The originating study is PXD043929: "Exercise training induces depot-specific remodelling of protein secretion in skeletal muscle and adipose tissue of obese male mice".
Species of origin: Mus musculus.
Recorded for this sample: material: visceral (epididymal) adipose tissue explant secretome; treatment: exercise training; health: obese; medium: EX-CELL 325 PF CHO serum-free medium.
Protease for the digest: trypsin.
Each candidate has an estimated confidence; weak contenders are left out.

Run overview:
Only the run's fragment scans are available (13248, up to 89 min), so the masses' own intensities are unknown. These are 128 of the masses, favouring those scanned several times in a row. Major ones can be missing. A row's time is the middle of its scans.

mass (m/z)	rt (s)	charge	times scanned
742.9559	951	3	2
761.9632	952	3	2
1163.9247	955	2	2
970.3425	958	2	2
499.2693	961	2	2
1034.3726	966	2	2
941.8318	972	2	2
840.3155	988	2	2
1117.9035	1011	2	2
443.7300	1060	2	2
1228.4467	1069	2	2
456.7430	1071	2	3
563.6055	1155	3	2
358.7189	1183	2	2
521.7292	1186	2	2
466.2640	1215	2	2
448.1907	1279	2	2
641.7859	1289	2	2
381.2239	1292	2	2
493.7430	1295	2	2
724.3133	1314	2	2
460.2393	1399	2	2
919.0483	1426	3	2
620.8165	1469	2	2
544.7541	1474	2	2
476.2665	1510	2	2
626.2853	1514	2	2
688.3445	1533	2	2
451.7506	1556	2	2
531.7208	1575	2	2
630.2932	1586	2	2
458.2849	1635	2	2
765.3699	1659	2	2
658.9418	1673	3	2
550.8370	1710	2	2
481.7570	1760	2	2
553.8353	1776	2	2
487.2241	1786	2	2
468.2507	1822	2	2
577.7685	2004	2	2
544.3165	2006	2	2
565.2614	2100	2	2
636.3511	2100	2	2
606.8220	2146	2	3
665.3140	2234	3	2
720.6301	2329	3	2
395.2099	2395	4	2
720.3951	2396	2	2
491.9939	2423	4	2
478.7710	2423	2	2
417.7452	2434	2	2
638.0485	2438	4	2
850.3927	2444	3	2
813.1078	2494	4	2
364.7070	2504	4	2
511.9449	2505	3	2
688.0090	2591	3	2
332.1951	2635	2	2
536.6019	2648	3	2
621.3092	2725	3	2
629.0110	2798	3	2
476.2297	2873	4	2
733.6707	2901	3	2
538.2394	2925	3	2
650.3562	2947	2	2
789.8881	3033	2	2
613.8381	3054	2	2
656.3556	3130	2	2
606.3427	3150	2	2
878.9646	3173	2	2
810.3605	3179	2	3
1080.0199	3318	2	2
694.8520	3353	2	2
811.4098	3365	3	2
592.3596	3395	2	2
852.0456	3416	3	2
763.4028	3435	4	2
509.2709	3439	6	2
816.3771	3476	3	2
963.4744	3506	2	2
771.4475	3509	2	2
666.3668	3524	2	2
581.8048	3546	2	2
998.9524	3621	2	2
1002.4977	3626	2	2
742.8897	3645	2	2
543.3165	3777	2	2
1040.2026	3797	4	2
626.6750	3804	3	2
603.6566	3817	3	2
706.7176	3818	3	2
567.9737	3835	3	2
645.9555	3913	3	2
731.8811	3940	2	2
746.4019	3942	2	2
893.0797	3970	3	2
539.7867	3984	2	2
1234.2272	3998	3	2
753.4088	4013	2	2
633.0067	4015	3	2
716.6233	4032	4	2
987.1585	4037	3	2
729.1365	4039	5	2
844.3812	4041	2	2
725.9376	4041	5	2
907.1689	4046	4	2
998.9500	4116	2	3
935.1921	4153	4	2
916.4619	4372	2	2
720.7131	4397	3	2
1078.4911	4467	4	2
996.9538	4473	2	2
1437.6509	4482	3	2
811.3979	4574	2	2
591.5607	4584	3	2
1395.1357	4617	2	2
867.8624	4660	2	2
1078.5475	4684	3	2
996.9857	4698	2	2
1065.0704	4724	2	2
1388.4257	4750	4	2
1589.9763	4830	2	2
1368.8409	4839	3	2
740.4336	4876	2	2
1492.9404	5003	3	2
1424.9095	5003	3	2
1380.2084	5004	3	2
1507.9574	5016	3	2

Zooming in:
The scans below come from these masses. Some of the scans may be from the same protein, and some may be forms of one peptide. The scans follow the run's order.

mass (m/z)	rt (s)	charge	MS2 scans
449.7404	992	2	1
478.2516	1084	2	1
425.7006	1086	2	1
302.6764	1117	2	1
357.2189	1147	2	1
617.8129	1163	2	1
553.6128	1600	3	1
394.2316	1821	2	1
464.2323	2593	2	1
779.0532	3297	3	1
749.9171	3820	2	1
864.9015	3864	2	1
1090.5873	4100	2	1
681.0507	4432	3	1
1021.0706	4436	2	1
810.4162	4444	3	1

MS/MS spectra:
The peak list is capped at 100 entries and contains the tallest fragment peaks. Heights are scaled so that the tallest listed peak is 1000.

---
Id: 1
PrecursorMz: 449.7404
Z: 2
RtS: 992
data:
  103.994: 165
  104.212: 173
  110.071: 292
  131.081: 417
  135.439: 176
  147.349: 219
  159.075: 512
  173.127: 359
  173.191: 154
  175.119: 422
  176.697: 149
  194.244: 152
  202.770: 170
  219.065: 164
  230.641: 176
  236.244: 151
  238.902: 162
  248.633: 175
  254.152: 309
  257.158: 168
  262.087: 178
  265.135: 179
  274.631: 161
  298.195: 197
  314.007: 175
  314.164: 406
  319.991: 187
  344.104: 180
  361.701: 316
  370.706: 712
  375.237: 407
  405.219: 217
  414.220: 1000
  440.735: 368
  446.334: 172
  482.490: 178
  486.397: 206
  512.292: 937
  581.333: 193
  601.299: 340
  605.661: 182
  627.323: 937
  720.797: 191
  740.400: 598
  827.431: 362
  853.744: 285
Possible sequences:
1) ASLDHTVR	99%
Assigned peaks: 110.071 = imm(H); 131.081 = a2; 159.075 = b2; 175.119 = y1; 254.152 = b3-H2O; 257.158 = y2-NH3; 314.164 = y5^2; 361.701 = y6-H2O^2; 370.706 = y6^2; 375.237 = y3; 405.219 = y7-H2O^2; 414.220 = y7^2; 440.735 = precursor-H2O^2; 512.292 = y4; 627.323 = y5; 740.400 = y6; 827.431 = y7

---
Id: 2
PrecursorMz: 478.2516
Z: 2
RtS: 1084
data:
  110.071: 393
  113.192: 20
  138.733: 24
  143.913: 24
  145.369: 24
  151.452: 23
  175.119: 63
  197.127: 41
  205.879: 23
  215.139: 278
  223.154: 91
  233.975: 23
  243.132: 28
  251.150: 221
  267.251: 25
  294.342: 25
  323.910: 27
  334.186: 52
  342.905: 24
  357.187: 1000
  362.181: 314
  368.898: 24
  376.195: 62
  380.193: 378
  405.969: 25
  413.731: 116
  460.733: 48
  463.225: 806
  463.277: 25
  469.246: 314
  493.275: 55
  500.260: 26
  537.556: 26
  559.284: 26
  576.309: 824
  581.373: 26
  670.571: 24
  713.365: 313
Possible sequences:
1) ELHLSSNR	99%
Assigned peaks: 110.071 = imm(H); 175.119 = y1; 215.139 = a2; 223.154 = internal LH-CO; 243.132 = b2; 251.150 = internal LH; 357.187 = y6^2; 362.181 = b3-H2O; 376.195 = y3; 380.193 = b3; 413.731 = y7^2; 463.225 = y4; 469.246 = precursor-H2O^2; 493.275 = b4; 559.284 = y5-NH3; 576.309 = y5; 713.365 = y6

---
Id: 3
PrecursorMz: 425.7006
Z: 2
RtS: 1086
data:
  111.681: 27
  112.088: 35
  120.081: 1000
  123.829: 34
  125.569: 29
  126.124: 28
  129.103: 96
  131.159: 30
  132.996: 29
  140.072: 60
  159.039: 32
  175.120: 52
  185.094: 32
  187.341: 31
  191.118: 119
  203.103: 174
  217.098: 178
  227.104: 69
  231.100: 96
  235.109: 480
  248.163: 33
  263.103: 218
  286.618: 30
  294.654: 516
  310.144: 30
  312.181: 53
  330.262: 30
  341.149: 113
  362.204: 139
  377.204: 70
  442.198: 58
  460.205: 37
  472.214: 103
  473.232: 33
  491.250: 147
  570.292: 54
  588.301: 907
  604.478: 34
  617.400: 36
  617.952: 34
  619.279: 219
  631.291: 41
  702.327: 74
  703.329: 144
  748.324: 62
Possible sequences:
1) FDPENTK	99%
Assigned peaks: 120.081 = imm(F); 129.103 = y1-H2O; 227.104 = internal PE; 235.109 = a2; 248.163 = y2; 263.103 = b2; 294.654 = y5^2; 341.149 = internal PEN; 362.204 = y3; 442.198 = internal PENT; 473.232 = y4-H2O; 491.250 = y4; 570.292 = y5-H2O; 588.301 = y5; 703.329 = y6

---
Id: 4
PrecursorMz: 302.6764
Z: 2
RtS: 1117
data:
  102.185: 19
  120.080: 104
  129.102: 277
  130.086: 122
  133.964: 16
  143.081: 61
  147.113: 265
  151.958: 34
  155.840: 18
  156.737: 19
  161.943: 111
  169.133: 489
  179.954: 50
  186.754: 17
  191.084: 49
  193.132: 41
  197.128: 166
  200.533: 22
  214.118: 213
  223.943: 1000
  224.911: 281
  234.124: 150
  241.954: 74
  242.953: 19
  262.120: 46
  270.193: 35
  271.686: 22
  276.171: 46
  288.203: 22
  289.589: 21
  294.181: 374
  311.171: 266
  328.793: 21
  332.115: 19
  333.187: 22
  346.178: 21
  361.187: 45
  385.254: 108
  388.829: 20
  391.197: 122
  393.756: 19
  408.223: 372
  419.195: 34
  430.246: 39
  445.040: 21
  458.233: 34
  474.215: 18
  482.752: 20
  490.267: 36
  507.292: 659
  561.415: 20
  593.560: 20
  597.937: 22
Possible sequences: no reliable match

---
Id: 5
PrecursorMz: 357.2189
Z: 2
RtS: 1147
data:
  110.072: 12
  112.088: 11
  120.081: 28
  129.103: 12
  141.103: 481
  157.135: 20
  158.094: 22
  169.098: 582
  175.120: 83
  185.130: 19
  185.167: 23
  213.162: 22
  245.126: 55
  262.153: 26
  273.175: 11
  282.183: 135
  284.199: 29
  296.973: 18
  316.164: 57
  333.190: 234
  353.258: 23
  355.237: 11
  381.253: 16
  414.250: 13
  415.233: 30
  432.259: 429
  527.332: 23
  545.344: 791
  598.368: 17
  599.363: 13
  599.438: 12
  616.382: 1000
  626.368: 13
Possible sequences:
1) PALVASR	90%
Assigned peaks: 112.088 = imm(R-NH3); 141.103 = a2; 157.135 = internal AL-CO; 158.094 = y1-NH3; 169.098 = b2; 175.120 = y1; 185.130 = internal AL; 185.167 = internal LV-CO; 213.162 = internal LV; 245.126 = y2-NH3; 262.153 = y2; 273.175 = y5^2; 282.183 = b3; 284.199 = internal ALV; 316.164 = y3-NH3; 333.190 = y3; 353.258 = a4; 355.237 = internal ALVA; 381.253 = b4; 414.250 = y4-H2O; 415.233 = y4-NH3; 432.259 = y4; 527.332 = y5-H2O; 545.344 = y5; 598.368 = y6-H2O; 616.382 = y6

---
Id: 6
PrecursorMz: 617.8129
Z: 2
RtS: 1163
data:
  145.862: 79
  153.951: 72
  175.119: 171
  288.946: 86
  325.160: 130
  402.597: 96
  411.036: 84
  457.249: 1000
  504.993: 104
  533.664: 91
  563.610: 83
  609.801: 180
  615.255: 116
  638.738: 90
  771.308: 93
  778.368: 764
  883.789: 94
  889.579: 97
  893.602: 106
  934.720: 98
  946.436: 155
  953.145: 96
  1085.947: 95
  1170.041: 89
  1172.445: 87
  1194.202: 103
Possible sequences: no confident match

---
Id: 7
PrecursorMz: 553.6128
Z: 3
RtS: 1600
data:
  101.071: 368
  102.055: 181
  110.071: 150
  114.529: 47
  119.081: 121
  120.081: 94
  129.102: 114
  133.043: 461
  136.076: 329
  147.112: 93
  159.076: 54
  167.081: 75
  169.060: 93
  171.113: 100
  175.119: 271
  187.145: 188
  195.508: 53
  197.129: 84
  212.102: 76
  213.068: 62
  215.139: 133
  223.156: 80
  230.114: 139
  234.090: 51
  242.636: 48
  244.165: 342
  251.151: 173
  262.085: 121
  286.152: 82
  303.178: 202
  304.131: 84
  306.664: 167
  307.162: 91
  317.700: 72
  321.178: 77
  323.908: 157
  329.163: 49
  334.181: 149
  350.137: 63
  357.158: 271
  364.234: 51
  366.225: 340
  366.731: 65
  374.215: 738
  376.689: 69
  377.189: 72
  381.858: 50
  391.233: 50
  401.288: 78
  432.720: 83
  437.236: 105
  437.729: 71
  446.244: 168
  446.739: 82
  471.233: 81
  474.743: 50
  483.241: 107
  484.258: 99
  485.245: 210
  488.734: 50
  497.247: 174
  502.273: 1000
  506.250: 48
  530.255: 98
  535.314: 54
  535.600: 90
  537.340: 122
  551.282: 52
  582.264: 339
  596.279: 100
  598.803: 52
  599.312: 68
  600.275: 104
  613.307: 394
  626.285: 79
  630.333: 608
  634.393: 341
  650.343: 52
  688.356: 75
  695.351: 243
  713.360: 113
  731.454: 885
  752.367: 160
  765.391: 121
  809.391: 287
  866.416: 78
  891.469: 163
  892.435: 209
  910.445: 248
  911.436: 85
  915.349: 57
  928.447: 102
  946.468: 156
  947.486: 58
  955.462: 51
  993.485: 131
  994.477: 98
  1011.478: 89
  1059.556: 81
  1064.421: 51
Possible sequences:
1) EGYLHIGGTTQQAQR	99%
Assigned peaks: 101.071 = imm(Q); 102.055 = a1; 110.071 = imm(H); 136.076 = imm(Y); 159.076 = a2; 169.060 = b2-H2O; 171.113 = internal IG; 175.119 = y1; 212.102 = internal TQ-H2O; 223.156 = internal LH-CO; 230.114 = internal TQ; 251.151 = internal LH; 286.152 = y2-NH3; 303.178 = y2; 350.137 = b3; 364.234 = internal LHI; 374.215 = y3; 376.689 = b7-H2O^2; 437.236 = y12^3; 471.233 = internal GYLH; 484.258 = y4-H2O; 485.245 = y4-NH3; 502.273 = y4; 506.250 = b10-H2O^2; 582.264 = b5-H2O; 598.803 = y11^2; 600.275 = b5; 613.307 = y5-NH3; 630.333 = y5; 695.351 = b6-H2O; 713.360 = b6; 752.367 = b7-H2O; 765.391 = y14^2; 809.391 = b8-H2O; 910.445 = b9-H2O; 928.447 = b9; 946.468 = y9; 1011.478 = b10-H2O; 1059.556 = y10

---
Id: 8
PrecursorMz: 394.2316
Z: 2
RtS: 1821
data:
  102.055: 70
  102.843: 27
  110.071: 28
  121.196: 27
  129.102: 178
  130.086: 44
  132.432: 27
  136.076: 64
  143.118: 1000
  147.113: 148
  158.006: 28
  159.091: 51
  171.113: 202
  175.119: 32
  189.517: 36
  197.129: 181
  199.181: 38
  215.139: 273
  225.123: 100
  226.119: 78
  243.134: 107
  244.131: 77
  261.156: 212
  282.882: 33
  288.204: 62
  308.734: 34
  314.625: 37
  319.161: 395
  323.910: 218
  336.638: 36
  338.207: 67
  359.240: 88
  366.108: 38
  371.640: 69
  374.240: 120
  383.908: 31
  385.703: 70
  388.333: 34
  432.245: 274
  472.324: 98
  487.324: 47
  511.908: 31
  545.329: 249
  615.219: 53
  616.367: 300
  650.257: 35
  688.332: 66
Possible sequences:
1) ELLIGDK	90%
Assigned peaks: 102.055 = a1; 129.102 = y1-H2O; 130.086 = y1-NH3; 147.113 = y1; 215.139 = a2; 225.123 = b2-H2O; 243.134 = b2; 244.131 = y2-H2O; 319.161 = y3; 338.207 = b3-H2O; 432.245 = y4; 545.329 = y5

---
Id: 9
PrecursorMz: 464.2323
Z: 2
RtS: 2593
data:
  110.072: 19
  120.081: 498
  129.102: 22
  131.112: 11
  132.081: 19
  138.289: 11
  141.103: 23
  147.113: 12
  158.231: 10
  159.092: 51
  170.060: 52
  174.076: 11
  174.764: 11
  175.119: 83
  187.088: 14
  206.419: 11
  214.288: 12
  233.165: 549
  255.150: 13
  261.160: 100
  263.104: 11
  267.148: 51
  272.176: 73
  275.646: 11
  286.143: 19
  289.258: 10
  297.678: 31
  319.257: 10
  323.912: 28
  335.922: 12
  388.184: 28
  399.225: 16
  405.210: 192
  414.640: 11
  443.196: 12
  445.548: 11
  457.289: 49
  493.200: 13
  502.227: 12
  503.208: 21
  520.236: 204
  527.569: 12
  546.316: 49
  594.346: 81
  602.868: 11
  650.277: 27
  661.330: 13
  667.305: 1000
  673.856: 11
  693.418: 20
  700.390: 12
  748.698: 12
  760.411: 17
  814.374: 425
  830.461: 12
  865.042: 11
Possible sequences:
1) LFFDTER	99%
Assigned peaks: 120.081 = imm(F); 175.119 = y1; 233.165 = a2; 261.160 = b2; 263.104 = internal FD; 388.184 = y3-NH3; 405.210 = y3; 502.227 = y4-H2O; 503.208 = y4-NH3; 520.236 = y4; 650.277 = y5-NH3; 667.305 = y5; 814.374 = y6

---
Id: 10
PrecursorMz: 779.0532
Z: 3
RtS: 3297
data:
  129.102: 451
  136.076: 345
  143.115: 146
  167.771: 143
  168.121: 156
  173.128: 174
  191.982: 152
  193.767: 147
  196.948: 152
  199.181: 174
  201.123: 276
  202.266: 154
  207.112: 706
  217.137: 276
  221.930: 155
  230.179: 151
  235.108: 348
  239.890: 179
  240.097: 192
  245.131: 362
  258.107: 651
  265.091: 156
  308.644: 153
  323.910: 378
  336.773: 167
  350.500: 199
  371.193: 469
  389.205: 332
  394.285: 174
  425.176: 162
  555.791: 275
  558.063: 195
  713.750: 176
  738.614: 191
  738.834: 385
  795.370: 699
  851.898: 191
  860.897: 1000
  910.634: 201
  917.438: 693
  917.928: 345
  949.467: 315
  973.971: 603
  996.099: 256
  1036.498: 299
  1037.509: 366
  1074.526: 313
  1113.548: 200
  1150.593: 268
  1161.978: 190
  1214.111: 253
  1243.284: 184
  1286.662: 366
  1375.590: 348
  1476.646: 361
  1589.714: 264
Possible sequences:
1) STSIIIMLTDGDANTGESRPEK	90%
Assigned peaks: 129.102 = y1-H2O; 258.107 = b3-H2O; 371.193 = b4-H2O; 389.205 = b4; 738.834 = y14^2; 795.370 = y15^2; 851.898 = y16-H2O^2; 860.897 = y16^2; 917.438 = y17^2; 973.971 = y18^2; 1375.590 = y13; 1476.646 = y14; 1589.714 = y15

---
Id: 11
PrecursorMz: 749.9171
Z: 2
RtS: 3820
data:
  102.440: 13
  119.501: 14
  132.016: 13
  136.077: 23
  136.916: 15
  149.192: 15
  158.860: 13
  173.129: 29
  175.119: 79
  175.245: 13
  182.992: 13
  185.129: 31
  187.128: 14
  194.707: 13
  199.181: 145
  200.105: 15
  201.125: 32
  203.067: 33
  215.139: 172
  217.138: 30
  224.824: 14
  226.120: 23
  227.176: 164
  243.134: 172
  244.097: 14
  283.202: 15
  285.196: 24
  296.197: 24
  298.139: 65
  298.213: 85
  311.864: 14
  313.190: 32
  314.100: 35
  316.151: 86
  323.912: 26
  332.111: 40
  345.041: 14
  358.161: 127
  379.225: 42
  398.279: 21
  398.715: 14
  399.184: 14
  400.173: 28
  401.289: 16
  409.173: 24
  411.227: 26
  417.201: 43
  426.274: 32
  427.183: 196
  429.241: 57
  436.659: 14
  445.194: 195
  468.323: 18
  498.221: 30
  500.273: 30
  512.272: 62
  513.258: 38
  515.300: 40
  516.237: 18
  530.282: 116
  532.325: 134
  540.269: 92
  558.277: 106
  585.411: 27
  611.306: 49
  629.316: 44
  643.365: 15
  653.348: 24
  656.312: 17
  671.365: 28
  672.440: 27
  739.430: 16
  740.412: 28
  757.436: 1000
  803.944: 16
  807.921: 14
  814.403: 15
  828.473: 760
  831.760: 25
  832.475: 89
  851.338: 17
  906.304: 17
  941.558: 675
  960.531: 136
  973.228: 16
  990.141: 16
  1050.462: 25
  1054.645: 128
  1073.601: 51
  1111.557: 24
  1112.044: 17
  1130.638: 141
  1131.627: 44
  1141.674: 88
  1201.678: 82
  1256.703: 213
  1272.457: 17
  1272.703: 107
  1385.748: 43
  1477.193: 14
Possible sequences:
1) LEDSLLAPQPFLR	99%
Assigned peaks: 173.129 = internal SL-CO; 175.119 = y1; 185.129 = internal LA; 199.181 = internal LL-CO; 201.125 = internal SL; 203.067 = internal DS; 215.139 = a2; 226.120 = internal PQ; 227.176 = internal LL; 243.134 = b2; 298.139 = internal DSL-H2O; 298.213 = internal LLA; 314.100 = internal EDS-H2O; 316.151 = internal DSL; 332.111 = internal EDS; 358.161 = b3; 379.225 = y6^2; 417.201 = a4; 427.183 = b4-H2O; 445.194 = b4; 515.300 = y4-NH3; 530.282 = a5; 532.325 = y4; 540.269 = b5-H2O; 558.277 = b5; 643.365 = a6; 653.348 = b6-H2O; 671.365 = b6; 740.412 = y6-NH3; 757.436 = y6; 828.473 = y7; 941.558 = y8; 1054.645 = y9; 1141.674 = y10; 1256.703 = y11; 1385.748 = y12

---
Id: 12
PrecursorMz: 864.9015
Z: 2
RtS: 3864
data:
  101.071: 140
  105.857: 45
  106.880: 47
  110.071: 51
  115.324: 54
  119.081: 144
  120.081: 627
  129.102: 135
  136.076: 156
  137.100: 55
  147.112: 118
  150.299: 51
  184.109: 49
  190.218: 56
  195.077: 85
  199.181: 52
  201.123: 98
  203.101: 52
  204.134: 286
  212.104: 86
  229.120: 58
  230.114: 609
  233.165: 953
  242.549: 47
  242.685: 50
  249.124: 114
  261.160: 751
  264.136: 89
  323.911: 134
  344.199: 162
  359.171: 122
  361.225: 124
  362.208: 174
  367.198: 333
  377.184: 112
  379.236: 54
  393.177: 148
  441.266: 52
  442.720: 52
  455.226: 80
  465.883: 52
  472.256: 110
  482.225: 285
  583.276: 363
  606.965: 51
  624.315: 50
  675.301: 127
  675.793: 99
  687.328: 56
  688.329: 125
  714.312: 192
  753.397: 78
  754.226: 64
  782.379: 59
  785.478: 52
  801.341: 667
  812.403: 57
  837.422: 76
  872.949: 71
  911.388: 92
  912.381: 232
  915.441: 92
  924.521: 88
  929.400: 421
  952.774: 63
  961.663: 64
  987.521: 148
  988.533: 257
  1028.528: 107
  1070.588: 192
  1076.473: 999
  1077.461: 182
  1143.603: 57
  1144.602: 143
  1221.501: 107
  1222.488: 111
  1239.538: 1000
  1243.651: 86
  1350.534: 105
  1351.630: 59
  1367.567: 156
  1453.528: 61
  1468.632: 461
Possible sequences:
1) LFTQYFQSMTDYGK	99%
Assigned peaks: 101.071 = imm(Q); 120.081 = imm(F); 129.102 = y1-H2O; 136.076 = imm(Y); 147.112 = y1; 204.134 = y2; 212.104 = internal TQ-H2O; 230.114 = internal TQ; 233.165 = a2; 249.124 = internal FT; 261.160 = b2; 344.199 = b3-H2O; 359.171 = internal FTQ-H2O; 362.208 = b3; 367.198 = y3; 377.184 = internal FTQ; 393.177 = internal TQY; 472.256 = b4-H2O; 482.225 = y4; 583.276 = y5; 675.301 = y11-H2O^2; 675.793 = y11-NH3^2; 714.312 = y6; 782.379 = b6-H2O; 801.341 = y7; 911.388 = y8-H2O; 912.381 = y8-NH3; 929.400 = y8; 1076.473 = y9; 1239.538 = y10; 1468.632 = y12

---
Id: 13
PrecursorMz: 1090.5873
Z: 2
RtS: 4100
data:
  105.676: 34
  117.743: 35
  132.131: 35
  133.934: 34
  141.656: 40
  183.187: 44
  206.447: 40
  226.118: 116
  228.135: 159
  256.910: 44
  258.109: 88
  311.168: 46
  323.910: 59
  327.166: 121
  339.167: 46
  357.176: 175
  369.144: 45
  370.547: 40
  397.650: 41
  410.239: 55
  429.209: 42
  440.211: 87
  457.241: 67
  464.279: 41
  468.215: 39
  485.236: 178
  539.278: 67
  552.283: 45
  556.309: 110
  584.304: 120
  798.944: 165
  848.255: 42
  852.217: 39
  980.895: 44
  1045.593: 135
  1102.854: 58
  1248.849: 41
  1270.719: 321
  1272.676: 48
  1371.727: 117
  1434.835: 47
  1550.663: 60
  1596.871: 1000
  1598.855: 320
Possible sequences:
1) VQEAGVPQTPQPLTDAFLLR	90%
Assigned peaks: 226.118 = internal PQ; 228.135 = b2; 258.109 = internal QE; 327.166 = internal PQT; 339.167 = b3-H2O; 357.176 = b3; 457.241 = a5; 468.215 = b5-NH3; 485.236 = b5; 556.309 = a6; 584.304 = b6; 798.944 = y14^2; 1045.593 = y9; 1270.719 = y11; 1596.871 = y14

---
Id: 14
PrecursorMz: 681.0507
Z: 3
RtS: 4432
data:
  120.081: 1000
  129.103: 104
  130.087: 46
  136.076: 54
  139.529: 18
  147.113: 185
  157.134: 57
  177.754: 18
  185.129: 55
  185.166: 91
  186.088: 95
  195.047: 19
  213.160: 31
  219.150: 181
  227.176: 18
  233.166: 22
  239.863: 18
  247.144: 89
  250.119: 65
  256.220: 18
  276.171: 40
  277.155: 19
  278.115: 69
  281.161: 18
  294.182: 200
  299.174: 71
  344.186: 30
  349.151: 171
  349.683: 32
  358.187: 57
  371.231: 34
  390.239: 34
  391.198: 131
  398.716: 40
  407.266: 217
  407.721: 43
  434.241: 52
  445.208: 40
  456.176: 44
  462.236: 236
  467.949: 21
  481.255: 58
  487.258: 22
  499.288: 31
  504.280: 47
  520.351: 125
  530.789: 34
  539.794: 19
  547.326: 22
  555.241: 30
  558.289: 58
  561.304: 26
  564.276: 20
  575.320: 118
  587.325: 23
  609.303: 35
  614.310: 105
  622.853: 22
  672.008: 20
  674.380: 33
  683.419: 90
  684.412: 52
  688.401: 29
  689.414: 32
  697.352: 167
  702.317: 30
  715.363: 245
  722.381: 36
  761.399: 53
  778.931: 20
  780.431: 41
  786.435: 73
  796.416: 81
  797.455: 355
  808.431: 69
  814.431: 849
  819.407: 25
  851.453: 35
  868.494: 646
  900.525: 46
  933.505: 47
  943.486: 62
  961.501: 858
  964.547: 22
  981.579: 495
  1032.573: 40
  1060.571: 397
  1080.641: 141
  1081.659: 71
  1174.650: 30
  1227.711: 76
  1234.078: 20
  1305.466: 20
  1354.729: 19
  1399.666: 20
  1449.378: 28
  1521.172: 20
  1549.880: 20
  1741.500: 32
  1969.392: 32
Possible sequences:
1) KLEQDTVFVLANYILFK	99%
Assigned peaks: 120.081 = imm(F); 129.103 = y1-H2O; 130.087 = y1-NH3; 136.076 = imm(Y); 147.113 = y1; 157.134 = internal LA-CO; 185.129 = internal LA; 185.166 = internal VL-CO; 186.088 = internal AN; 213.160 = internal VL; 219.150 = internal VF-CO; 227.176 = internal IL; 247.144 = internal VF; 250.119 = internal NY-CO; 276.171 = y2-H2O; 277.155 = y2-NH3; 278.115 = internal NY; 294.182 = y2; 299.174 = internal LAN; 349.151 = internal ANY; 358.187 = b6^2; 371.231 = b3; 390.239 = y3-NH3; 391.198 = internal NYI; 398.716 = b7-H2O^2; 407.266 = y3; 407.721 = b7^2; 462.236 = internal LANY; 481.255 = b8^2; 499.288 = b4; 504.280 = internal NYIL; 520.351 = y4; 530.789 = b9^2; 587.325 = b10^2; 614.310 = b5; 622.853 = b11^2; 683.419 = y5; 697.352 = b6-H2O; 715.363 = b6; 761.399 = b13^2; 780.431 = y6-NH3; 786.435 = a7; 796.416 = b7-H2O; 797.455 = y6; 814.431 = b7; 868.494 = y7; 933.505 = a8; 943.486 = b8-H2O; 961.501 = b8; 964.547 = y8-NH3; 981.579 = y8; 1032.573 = a9; 1060.571 = b9; 1080.641 = y9; 1227.711 = y10

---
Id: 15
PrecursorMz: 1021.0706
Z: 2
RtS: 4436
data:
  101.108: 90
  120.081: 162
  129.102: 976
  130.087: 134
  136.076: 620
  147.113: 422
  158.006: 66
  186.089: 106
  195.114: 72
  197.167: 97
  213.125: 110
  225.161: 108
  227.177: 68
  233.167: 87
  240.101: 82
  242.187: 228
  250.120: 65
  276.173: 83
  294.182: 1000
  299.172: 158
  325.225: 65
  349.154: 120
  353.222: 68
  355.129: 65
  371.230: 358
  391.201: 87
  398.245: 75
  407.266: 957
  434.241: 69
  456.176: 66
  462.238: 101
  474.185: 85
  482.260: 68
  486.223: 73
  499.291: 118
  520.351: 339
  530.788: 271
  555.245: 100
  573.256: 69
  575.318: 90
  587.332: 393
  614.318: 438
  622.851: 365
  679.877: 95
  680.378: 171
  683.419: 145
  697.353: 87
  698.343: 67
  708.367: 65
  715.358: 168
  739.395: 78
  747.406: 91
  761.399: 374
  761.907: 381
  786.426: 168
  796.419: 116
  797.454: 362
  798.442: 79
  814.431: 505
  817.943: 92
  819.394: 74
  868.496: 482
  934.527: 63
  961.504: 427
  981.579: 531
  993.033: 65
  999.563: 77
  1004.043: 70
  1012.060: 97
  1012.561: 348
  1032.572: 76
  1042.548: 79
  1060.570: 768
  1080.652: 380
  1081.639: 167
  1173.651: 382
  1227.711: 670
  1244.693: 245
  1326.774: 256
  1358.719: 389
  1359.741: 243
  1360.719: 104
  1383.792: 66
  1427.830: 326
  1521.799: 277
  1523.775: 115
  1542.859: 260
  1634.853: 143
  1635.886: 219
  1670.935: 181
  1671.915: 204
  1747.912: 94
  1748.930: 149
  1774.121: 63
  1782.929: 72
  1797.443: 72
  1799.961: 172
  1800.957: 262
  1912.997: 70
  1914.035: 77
The same neutral mass as scan 14, at another charge and at about the same time. The peaks in common include that scan's y3, y4, y5, y6, y7, y8, y9 and y10.
Possible sequences:
1) KLEQDTVFVLANYILFK	99%
Assigned peaks: 101.108 = a1; 120.081 = imm(F); 129.102 = y1-H2O; 130.087 = y1-NH3; 136.076 = imm(Y); 147.113 = y1; 186.089 = internal AN; 225.161 = b2-NH3; 227.177 = internal IL; 242.187 = b2; 276.173 = y2-H2O; 294.182 = y2; 299.172 = internal LAN; 349.154 = internal ANY; 353.222 = b3-H2O; 371.230 = b3; 391.201 = internal NYI; 407.266 = y3; 462.238 = internal LANY; 474.185 = internal EQDT; 482.260 = b4-NH3; 486.223 = internal LEQD; 499.291 = b4; 520.351 = y4; 530.788 = b9^2; 587.332 = b10^2; 614.318 = b5; 622.851 = b11^2; 679.877 = b12^2; 683.419 = y5; 697.353 = b6-H2O; 698.343 = b6-NH3; 715.358 = b6; 761.399 = b13^2; 761.907 = b13^2 isotope; 796.419 = b7-H2O; 797.454 = y6; 814.431 = b7; 817.943 = b14^2; 868.496 = y7; 961.504 = b8; 981.579 = y8; 1012.060 = precursor-H2O^2; 1012.561 = precursor-NH3^2; 1032.572 = a9; 1042.548 = b9-H2O; 1060.570 = b9; 1080.652 = y9; 1173.651 = b10; 1227.711 = y10; 1244.693 = b11; 1326.774 = y11; 1358.719 = b12; 1427.830 = y12; 1521.799 = b13; 1542.859 = y13; 1670.935 = y14; 1782.929 = y15-NH3; 1799.961 = y15; 1800.957 = y15 isotope

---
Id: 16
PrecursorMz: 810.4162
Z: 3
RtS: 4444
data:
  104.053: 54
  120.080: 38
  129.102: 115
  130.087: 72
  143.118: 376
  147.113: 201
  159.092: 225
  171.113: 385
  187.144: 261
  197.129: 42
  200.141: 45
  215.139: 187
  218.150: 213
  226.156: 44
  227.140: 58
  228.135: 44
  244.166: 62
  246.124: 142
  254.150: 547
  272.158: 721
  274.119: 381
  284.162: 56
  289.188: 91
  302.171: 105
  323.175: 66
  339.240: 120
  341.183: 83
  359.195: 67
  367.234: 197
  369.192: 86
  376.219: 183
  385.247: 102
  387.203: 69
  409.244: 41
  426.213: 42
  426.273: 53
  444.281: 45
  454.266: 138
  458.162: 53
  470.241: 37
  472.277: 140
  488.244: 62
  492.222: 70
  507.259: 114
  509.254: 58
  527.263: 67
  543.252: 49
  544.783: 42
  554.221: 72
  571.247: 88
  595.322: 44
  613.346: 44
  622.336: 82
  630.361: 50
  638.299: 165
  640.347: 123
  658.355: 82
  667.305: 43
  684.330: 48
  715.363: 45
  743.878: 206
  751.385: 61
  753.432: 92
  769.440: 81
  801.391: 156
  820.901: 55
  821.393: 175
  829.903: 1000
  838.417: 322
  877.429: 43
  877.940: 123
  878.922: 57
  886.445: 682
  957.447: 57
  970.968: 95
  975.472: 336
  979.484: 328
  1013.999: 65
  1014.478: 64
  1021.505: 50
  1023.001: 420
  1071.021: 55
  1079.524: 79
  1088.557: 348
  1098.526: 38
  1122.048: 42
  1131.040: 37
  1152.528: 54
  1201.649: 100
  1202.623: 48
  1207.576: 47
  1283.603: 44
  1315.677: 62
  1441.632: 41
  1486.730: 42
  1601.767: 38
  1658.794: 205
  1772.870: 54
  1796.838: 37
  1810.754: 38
Possible sequences:
1) GLTLSWIGDGNNILHSIMMSAAK	99%
Assigned peaks: 104.053 = imm(M); 129.102 = y1-H2O; 130.087 = y1-NH3; 143.118 = a2; 147.113 = y1; 159.092 = imm(W); 171.113 = b2; 187.144 = internal LT-CO; 197.129 = internal LT-H2O; 200.141 = y2-H2O; 215.139 = internal LT; 218.150 = y2; 228.135 = internal NI; 244.166 = a3; 246.124 = internal SW-CO; 254.150 = b3-H2O; 272.158 = b3; 274.119 = internal SW; 284.162 = internal TLS-H2O; 289.188 = y3; 302.171 = internal TLS; 359.195 = y4-NH3; 367.234 = b4-H2O; 369.192 = internal LSW-H2O; 376.219 = y4; 385.247 = b4; 387.203 = internal LSW; 444.281 = a5; 454.266 = b5-H2O; 472.277 = b5; 488.244 = y9^2; 507.259 = y5; 544.783 = y10^2; 630.361 = a6; 638.299 = y6; 640.347 = b6-H2O; 658.355 = b6; 715.363 = y13^2; 743.878 = y14^2; 751.385 = y7; 753.432 = b7-H2O; 801.391 = y15^2; 820.901 = y16-H2O^2; 821.393 = y8-NH3; 829.903 = y16^2; 838.417 = y8; 877.940 = y17-NH3^2; 886.445 = y17^2; 970.968 = y18-NH3^2; 975.472 = y9; 979.484 = y18^2; 1013.999 = y19-H2O^2; 1014.478 = y19-NH3^2; 1023.001 = y19^2; 1071.021 = b20^2; 1088.557 = y10; 1201.649 = y11; 1315.677 = y12; 1601.767 = y15; 1658.794 = y16

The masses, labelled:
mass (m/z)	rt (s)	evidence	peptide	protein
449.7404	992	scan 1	ASLDHTVR	Ehhadh
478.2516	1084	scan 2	ELHLSSNR	Lrg1
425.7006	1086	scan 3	FDPENTK	Serpina1e
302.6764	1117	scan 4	unassigned	-
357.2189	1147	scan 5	PALVASR	-
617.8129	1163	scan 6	unassigned	-
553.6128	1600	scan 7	EGYLHIGGTTQQAQR	Ces1f
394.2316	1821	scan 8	ELLIGDK	Postn
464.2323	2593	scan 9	LFFDTER	Urah
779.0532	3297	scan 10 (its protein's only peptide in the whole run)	STSIIIMLTDGDANTGESRPEK	Itih3 (rests on one peptide)
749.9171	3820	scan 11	LEDSLLAPQPFLR	Lrg1
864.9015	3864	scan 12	LFTQYFQSMTDYGK	Apoa2
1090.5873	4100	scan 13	VQEAGVPQTPQPLTDAFLLR	Ttpa
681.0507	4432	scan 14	KLEQDTVFVLANYILFK	Serpina1e
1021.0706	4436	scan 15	KLEQDTVFVLANYILFK	Serpina1e
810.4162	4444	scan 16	GLTLSWIGDGNNILHSIMMSAAK	Otc

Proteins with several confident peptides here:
- Scans 2 and 11: 2 peptides of Leucine-rich HEV glycoprotein (Lrg1, Q91XL1). These scans cover residues 89-96 and 220-232 of its 342 residues.
- Scans 3, 14 and 15: 2 peptides of Alpha-1-antitrypsin 1-5 (Serpina1e, Q00898). These scans cover residues 193-209 and 216-222 of its 413 residues.